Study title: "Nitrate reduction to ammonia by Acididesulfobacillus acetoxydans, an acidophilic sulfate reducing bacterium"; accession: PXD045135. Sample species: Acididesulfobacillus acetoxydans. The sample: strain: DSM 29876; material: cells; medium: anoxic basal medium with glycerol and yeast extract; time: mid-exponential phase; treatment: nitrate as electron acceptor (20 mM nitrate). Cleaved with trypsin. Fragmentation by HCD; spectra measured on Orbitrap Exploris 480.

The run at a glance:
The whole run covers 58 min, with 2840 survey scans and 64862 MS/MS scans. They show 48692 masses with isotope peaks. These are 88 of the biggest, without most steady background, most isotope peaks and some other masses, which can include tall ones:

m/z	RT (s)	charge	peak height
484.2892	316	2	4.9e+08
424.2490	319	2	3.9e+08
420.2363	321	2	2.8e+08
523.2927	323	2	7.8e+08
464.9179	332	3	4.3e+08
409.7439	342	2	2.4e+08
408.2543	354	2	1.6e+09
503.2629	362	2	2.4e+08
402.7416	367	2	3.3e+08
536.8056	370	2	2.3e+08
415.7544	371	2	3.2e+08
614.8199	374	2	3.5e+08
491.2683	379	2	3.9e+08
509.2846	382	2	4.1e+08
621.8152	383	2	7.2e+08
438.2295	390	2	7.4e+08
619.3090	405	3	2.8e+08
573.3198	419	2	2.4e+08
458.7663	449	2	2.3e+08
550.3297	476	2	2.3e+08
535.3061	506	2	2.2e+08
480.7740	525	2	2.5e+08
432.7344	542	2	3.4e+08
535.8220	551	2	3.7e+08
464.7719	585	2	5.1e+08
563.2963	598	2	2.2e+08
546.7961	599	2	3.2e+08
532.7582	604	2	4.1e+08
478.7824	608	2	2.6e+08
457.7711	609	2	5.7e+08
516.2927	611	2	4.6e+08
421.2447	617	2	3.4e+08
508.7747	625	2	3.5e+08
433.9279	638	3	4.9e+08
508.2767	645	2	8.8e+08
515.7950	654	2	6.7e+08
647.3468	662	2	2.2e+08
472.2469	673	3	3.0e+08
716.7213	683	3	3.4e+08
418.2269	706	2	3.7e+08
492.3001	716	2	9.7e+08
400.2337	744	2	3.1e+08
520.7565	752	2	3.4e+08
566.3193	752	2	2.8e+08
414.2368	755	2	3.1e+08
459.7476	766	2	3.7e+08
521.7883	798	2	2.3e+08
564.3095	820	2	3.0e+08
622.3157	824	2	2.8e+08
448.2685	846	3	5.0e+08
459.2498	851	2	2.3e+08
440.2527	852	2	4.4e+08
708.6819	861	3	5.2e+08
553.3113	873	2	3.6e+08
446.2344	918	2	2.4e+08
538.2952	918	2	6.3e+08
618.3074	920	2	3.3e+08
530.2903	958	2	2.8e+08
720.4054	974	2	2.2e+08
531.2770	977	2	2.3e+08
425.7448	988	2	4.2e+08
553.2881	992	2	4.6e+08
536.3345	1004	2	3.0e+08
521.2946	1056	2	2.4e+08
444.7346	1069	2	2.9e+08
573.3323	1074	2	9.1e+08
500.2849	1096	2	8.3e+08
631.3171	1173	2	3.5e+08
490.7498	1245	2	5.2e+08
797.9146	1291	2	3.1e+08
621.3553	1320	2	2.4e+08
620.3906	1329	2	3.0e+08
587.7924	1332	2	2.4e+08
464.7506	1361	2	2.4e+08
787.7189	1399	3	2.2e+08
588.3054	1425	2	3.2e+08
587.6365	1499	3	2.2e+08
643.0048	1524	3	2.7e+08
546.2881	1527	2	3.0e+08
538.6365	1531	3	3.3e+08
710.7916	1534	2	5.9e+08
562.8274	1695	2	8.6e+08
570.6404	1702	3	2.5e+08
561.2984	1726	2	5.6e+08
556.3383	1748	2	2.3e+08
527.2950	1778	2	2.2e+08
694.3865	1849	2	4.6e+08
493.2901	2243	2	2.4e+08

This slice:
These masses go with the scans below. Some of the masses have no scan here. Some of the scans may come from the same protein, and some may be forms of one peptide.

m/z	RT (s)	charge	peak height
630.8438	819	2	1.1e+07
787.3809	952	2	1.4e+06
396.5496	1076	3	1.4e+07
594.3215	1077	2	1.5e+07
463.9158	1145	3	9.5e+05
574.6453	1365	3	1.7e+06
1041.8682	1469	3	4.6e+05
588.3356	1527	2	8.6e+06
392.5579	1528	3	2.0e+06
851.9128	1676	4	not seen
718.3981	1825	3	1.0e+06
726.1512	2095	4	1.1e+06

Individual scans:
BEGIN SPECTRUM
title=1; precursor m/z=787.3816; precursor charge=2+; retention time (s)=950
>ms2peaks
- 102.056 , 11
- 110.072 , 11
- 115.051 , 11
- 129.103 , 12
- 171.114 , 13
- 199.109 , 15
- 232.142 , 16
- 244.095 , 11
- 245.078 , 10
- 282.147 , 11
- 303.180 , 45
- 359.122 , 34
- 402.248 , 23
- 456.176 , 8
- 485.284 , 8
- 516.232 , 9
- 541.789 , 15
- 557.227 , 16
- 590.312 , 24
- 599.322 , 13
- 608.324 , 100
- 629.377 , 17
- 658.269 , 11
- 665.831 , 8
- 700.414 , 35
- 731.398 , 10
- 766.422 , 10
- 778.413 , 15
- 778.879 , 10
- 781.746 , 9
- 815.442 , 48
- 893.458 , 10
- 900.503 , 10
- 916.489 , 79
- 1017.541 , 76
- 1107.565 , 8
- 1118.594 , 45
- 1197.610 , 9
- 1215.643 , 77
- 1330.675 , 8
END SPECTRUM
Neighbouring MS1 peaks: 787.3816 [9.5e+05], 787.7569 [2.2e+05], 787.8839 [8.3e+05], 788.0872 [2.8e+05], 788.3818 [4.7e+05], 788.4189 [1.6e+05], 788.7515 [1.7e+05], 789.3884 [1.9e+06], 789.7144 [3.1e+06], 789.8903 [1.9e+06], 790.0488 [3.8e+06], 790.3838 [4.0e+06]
Identified fragments:
232.142 y2
303.180 y3
402.248 y4
629.377 y6
700.414 y7
815.442 y8
916.489 y9
1017.541 y10
1118.594 y11
1215.643 y12
608.324 y12^2
1330.675 y13
115.051 b2
244.095 b3
359.122 b4
456.176 b5
557.227 b6
658.269 b7
599.322 y12-H2O^2
171.114 int VA
199.109 int PT
245.078 int ED
516.232 int PTTTD
102.056 imm. E
Interpretation: GGEDPTTTDANLVAGR, confident
From: Hydantoin utilization protein A (DEACI_1481, A0A8S0W2N5)

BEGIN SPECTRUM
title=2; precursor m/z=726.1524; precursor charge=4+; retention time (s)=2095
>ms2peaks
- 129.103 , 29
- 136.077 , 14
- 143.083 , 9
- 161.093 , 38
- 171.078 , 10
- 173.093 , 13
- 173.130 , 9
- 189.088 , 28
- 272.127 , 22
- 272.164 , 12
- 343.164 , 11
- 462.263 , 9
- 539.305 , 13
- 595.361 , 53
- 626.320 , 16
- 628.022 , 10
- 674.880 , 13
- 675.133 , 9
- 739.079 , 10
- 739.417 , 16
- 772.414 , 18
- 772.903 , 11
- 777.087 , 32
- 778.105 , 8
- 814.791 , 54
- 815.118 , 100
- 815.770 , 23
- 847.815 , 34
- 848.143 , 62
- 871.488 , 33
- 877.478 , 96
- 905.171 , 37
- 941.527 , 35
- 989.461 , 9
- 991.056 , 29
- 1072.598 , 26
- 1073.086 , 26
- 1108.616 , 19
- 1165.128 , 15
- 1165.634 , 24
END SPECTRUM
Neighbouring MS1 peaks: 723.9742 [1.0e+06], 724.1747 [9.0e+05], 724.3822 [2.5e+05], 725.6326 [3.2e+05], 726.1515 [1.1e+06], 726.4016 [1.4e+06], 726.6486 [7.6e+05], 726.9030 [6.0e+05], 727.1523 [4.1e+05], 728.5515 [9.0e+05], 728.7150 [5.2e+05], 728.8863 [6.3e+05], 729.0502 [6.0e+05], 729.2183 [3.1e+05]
Identified fragments:
539.305 y4
462.263 y7^2
772.414 y13^2
877.478 y15^2
941.527 y16^2
628.022 y16^3
991.056 y17^2
1072.598 y18^2
739.079 y19^3
1165.128 y20^2
777.087 y20^3
814.791 y21^3
847.815 y22^3
871.488 y23^3
905.171 y24^3
189.088 b2
171.078 b2-H2O
272.127 b3-H2O
343.164 b4-H2O
161.093 a2
143.083 int AA
173.093 int TA
272.164 int TAV
136.077 imm. Y
739.417 y19^3 13C
815.118 y21^3 13C
848.143 y22^3 13C
1165.634 y20^2 13C
Interpretation: TSTAVLNAYVKPIAASYIDRLDNHLR, confident
From: Hydantoin utilization protein A (DEACI_1481, A0A8S0W2N5)

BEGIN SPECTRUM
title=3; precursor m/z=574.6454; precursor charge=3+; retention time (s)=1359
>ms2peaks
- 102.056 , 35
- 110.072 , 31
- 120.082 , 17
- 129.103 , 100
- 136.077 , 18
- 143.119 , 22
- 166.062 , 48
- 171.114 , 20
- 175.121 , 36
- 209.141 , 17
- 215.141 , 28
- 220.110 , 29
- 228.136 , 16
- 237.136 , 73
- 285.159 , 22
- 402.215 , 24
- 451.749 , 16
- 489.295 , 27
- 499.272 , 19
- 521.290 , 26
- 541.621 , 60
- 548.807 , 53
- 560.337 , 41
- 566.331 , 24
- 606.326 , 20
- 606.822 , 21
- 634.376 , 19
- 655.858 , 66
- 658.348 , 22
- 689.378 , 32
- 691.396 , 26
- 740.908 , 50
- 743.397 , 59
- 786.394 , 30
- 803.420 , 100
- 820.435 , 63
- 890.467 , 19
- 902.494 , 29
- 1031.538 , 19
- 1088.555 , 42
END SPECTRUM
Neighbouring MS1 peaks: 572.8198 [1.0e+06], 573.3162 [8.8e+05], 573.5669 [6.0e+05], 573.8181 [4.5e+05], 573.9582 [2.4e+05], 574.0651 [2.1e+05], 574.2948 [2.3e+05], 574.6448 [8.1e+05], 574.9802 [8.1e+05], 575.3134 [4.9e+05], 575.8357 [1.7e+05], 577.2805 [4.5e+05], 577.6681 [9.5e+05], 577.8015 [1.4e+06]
Identified fragments:
175.121 y1
489.295 y3
560.337 y4
689.378 y5
803.420 y6
402.215 y6^2
902.494 y7
451.749 y7^2
1031.538 y8
1088.555 y9
658.348 y11^2
743.397 y13^2
541.621 y14^3
237.136 b2
521.290 b5
634.376 b6
691.396 b7
820.435 b8
786.394 y6-NH3
209.141 a2
143.119 int GI-CO
171.114 int GI
228.136 int IN
285.159 int GIN
102.056 imm. E
110.072 imm. H
Interpretation: VHGINLGEVNEAWKR, confident
From: Hydantoin utilization protein A (DEACI_1481, A0A8S0W2N5)

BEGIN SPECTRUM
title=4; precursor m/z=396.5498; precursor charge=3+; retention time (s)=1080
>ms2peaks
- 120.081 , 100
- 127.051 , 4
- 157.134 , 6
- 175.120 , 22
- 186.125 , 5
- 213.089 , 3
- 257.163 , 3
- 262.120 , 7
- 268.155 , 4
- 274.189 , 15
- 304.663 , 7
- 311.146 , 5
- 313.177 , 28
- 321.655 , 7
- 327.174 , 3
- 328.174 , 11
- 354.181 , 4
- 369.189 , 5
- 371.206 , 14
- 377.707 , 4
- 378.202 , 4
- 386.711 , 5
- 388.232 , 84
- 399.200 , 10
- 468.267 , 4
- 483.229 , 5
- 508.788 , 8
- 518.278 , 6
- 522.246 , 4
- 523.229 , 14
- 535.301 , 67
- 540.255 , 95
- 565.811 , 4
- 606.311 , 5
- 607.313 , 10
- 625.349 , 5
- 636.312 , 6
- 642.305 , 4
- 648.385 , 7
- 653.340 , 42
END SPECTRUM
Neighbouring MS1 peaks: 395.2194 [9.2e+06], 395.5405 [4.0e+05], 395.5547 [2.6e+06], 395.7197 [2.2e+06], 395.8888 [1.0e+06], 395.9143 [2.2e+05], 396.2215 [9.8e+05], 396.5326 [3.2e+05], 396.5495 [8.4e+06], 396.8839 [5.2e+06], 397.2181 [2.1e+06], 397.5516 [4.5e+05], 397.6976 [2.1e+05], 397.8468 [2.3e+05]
Identified fragments:
175.120 y1
274.189 y2
388.232 y3
535.301 y4
268.155 y4^2
648.385 y5
508.788 y8^2
565.811 y9^2
328.174 b3
540.255 b5
653.340 b6
327.174 b6^2
257.163 y2-NH3
371.206 y3-NH3
518.278 y4-NH3
311.146 b3-NH3
522.246 b5-H2O
523.229 b5-NH3
262.120 b5-NH3^2
636.312 b6-NH3
625.349 a6
213.089 int PD
369.189 int RPD
120.081 imm. F
Interpretation: GNRPDLFNVR, confident
From: Hydantoin utilization protein A (DEACI_1481, A0A8S0W2N5)

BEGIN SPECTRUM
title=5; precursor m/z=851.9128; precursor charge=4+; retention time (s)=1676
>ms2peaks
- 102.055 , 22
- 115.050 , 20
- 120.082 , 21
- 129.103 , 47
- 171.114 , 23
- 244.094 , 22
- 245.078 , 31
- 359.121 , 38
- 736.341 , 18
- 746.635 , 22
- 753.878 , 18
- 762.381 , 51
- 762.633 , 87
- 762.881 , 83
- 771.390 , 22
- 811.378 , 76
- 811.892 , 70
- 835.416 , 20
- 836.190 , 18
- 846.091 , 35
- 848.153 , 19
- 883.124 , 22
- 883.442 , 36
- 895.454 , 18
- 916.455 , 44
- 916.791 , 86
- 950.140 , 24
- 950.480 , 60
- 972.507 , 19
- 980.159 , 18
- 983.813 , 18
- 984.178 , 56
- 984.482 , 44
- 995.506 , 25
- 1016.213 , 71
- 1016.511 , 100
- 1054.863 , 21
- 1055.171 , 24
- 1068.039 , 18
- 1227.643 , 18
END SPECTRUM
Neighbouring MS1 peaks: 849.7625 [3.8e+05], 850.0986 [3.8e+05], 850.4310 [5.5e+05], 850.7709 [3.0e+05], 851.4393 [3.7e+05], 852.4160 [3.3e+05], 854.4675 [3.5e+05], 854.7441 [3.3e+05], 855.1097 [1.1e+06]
Against scan 1, this peptide measures about 1830.87 Da heavier. Recurring here: that scan's b2, b3 and b4.
Identified fragments:
736.341 y6
811.378 y14^2
916.455 y25^3
950.140 y26^3
983.813 y27^3
115.050 b2
244.094 b3
359.121 b4
102.055 imm. E
120.082 imm. F
916.791 y25^3 13C
950.480 y26^3 13C
Interpretation: GGEDPTTTDANLVAGRLDPGNFENKVDM(ox)EAVR, probable
From: Hydantoin utilization protein A (DEACI_1481, A0A8S0W2N5)

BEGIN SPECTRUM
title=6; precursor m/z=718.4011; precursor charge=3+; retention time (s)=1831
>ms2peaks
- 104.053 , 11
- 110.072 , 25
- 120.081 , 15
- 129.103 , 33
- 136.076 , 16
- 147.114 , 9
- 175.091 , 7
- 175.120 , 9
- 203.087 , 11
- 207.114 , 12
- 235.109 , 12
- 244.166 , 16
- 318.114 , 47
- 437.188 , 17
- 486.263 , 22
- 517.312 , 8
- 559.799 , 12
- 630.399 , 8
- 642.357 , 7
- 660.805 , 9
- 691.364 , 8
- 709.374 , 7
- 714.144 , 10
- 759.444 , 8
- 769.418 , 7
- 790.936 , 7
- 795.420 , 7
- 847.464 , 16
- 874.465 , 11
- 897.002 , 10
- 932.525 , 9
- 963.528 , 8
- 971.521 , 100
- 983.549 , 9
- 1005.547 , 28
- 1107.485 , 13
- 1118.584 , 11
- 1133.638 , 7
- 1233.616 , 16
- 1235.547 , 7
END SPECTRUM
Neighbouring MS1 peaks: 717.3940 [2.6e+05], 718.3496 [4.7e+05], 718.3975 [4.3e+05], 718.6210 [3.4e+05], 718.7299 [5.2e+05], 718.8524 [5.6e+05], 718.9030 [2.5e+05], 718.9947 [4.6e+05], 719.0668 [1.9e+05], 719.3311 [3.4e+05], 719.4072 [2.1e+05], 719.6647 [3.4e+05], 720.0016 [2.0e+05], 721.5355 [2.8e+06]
Identified fragments:
175.120 y1
795.420 y7
1005.547 y9
1133.638 y10
790.936 y14^2
847.464 y15^2
897.002 y16^2
932.525 b18^2
136.076 imm. Y
Interpretation: TSTAVLNAYVKPIAASYIDR, probable
From: Hydantoin utilization protein A (DEACI_1481, A0A8S0W2N5)
Likely co-fragmented peptide: MADFPDEISLAAR [z=2] - b2 203.087, b3 318.114, y5 517.312, y6 630.399, y7 759.444, y8 874.465, y9 971.521, y11 1233.616

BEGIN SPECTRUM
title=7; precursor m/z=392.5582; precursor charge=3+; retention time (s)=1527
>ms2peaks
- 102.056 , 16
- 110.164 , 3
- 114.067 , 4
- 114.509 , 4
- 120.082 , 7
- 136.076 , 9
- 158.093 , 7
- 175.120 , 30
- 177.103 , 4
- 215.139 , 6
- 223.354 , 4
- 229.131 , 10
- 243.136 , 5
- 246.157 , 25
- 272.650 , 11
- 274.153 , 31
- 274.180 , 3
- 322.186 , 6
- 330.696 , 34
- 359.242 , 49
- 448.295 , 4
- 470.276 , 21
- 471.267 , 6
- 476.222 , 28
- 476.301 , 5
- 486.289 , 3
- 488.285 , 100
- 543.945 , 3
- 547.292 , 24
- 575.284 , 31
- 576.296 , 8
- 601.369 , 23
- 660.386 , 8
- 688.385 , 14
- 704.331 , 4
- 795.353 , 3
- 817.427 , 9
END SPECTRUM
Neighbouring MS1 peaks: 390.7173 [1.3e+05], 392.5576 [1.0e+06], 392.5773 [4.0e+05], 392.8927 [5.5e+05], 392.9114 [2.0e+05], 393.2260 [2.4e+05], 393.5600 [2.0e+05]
Identified fragments:
175.120 y1
246.157 y2
359.242 y3
488.285 y4
601.369 y5
486.289 y8^2
476.222 b4
688.385 b6
817.427 b7
158.093 y1-NH3
229.131 y2-NH3
470.276 y4-H2O
177.103 a2
660.386 a6
215.139 int LE-CO
243.136 int LE
102.056 imm. E
120.082 imm. F
Interpretation: GFRDVLEIAR, confident
From: Hydantoin utilization protein A (DEACI_1481, A0A8S0W2N5)

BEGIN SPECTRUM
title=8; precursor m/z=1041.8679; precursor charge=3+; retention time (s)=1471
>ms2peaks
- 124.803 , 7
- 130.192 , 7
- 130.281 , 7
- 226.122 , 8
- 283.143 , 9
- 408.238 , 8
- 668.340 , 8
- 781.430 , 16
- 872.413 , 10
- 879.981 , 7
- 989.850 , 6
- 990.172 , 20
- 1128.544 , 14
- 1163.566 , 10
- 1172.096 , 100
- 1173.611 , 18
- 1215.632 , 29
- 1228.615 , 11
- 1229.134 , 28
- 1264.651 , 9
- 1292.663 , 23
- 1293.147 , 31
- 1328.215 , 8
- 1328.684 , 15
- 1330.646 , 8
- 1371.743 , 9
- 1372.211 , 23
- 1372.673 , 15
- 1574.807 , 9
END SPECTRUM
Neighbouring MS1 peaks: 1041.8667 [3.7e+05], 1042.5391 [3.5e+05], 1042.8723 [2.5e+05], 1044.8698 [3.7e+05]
Identified fragments:
1215.632 y12
1330.646 y13
1172.096 y24^2
1228.615 y25^2
1292.663 y27^2
668.340 b8
781.430 b9
1163.566 y24-NH3^2
226.122 int PQ
283.143 int GPQ
Interpretation: VGPQSAGALPGPVAYGKGGEDPTTTDANLVAGR, possible
From: Hydantoin utilization protein A (DEACI_1481, A0A8S0W2N5), if the peptide is right

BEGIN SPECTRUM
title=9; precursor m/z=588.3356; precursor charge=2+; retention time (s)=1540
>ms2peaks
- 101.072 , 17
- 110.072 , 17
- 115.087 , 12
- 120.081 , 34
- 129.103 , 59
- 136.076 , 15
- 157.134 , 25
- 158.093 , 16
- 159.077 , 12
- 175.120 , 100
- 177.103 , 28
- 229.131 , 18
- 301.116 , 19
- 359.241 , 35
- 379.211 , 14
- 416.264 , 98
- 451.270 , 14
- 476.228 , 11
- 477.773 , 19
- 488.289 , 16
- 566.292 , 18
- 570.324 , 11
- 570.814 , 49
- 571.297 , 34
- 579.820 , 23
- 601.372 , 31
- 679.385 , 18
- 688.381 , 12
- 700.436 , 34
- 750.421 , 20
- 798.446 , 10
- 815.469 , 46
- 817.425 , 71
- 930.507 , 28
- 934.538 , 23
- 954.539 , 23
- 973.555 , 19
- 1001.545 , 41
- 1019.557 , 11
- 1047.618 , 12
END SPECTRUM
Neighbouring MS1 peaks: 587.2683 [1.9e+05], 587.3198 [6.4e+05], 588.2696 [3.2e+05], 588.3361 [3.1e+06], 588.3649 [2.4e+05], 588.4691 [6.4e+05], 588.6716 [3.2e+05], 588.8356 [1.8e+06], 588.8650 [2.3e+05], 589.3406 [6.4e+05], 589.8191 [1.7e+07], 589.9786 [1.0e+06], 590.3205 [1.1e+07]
Same neutral mass as scan 7, in a different charge state and at about the same time. Recurring here: scan 7's b4, b6, b7, y1, y3, y4 and y5.
Identified fragments:
175.120 y1
359.241 y3
488.289 y4
601.372 y5
700.436 y6
815.469 y7
476.228 b4
688.381 b6
817.425 b7
930.507 b8
1001.545 b9
158.093 y1-NH3
229.131 y2-NH3
798.446 y7-NH3
954.539 y8-NH3
477.773 y8-NH3^2
177.103 a2
973.555 a9
579.820 precursor-NH3^2
120.081 imm. F
Interpretation: GFRDVLEIAR, confident
From: Hydantoin utilization protein A (DEACI_1481, A0A8S0W2N5)

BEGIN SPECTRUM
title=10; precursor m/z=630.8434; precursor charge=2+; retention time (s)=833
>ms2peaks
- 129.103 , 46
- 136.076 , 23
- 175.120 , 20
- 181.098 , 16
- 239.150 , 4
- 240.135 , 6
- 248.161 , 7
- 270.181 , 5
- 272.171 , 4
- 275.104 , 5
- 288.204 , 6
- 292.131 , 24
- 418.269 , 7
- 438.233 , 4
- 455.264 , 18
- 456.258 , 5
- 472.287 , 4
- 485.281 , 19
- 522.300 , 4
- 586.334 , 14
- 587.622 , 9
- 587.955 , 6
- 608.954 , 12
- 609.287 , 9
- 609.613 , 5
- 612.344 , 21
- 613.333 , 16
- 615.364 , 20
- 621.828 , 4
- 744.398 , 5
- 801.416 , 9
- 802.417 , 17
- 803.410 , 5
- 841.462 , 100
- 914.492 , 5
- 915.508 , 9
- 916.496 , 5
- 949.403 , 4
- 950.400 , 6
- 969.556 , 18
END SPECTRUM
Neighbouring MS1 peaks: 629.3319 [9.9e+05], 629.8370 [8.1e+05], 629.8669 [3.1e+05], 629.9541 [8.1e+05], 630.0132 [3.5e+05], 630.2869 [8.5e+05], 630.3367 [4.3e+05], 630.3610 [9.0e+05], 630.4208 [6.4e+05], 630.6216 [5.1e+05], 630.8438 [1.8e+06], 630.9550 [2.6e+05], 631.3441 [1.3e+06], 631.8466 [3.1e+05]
Identified fragments:
175.120 y1
272.171 y2
615.364 y5
841.462 y7
969.556 y8
485.281 y8^2
292.131 b2
275.104 b2-NH3
136.076 imm. Y
Interpretation: YQKPEPFVPR, confident
From: Hydantoin utilization protein A (DEACI_1481, A0A8S0W2N5)

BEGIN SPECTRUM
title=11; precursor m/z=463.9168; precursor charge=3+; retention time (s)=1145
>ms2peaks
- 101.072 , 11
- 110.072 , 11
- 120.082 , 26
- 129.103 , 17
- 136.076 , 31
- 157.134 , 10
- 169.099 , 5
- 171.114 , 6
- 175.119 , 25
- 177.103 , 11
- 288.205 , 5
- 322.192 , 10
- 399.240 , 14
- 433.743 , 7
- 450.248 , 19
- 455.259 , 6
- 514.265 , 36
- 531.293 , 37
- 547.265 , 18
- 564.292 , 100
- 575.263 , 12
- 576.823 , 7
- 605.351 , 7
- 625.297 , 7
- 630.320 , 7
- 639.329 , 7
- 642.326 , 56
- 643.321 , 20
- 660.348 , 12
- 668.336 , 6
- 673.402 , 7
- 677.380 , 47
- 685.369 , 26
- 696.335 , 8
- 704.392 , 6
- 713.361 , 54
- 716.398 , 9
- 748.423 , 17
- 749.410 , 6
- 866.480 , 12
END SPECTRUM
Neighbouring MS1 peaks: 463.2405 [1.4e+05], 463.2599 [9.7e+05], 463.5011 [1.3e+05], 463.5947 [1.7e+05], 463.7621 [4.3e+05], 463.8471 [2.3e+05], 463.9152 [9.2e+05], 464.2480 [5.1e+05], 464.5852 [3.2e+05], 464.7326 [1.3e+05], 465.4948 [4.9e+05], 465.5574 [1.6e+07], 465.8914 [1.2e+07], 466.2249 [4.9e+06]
Identified fragments:
175.119 y1
322.192 y2
450.248 y3
564.292 y4
677.380 y5
748.423 y6
399.240 b3
514.265 b4
642.326 b5
713.361 b6
547.265 y4-NH3
660.348 y5-NH3
625.297 b5-NH3
696.335 b6-NH3
685.369 a6
101.072 imm. Q
120.082 imm. F
Interpretation: RLEDQALNQFR, confident
From: Hydantoin utilization protein A (DEACI_1481, A0A8S0W2N5)

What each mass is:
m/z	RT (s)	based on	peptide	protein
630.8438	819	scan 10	YQKPEPFVPR	Hydantoin utilization protein A (A0A8S0W2N5)
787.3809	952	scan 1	GGEDPTTTDANLVAGR	Hydantoin utilization protein A (A0A8S0W2N5)
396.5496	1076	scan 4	GNRPDLFNVR	Hydantoin utilization protein A (A0A8S0W2N5)
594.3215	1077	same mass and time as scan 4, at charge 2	GNRPDLFNVR	Hydantoin utilization protein A (A0A8S0W2N5)
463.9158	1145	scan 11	RLEDQALNQFR	Hydantoin utilization protein A (A0A8S0W2N5)
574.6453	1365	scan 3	VHGINLGEVNEAWKR	Hydantoin utilization protein A (A0A8S0W2N5)
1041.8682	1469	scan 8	VGPQSAGALPGPVAYGKGGEDPTTTDANLVAGR (uncertain)	Hydantoin utilization protein A (A0A8S0W2N5), if the peptide is right
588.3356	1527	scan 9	GFRDVLEIAR	Hydantoin utilization protein A (A0A8S0W2N5)
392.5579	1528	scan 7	GFRDVLEIAR	Hydantoin utilization protein A (A0A8S0W2N5)
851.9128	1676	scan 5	GGEDPTTTDANLVAGRLDPGNFENKVDM(ox)EAVR	Hydantoin utilization protein A (A0A8S0W2N5)
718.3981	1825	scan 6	TSTAVLNAYVKPIAASYIDR	Hydantoin utilization protein A (A0A8S0W2N5)
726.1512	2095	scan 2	TSTAVLNAYVKPIAASYIDRLDNHLR	Hydantoin utilization protein A (A0A8S0W2N5)

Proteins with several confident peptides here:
- Scans 1, 2, 3, 4, 5, 6, 7, 9, 10 and 11: 9 peptides of Hydantoin utilization protein A (DEACI_1481, A0A8S0W2N5). These scans cover residues 82-111, 197-222, 360-391 and 495-519 of its 680 residues. Scan 8 may belong here too.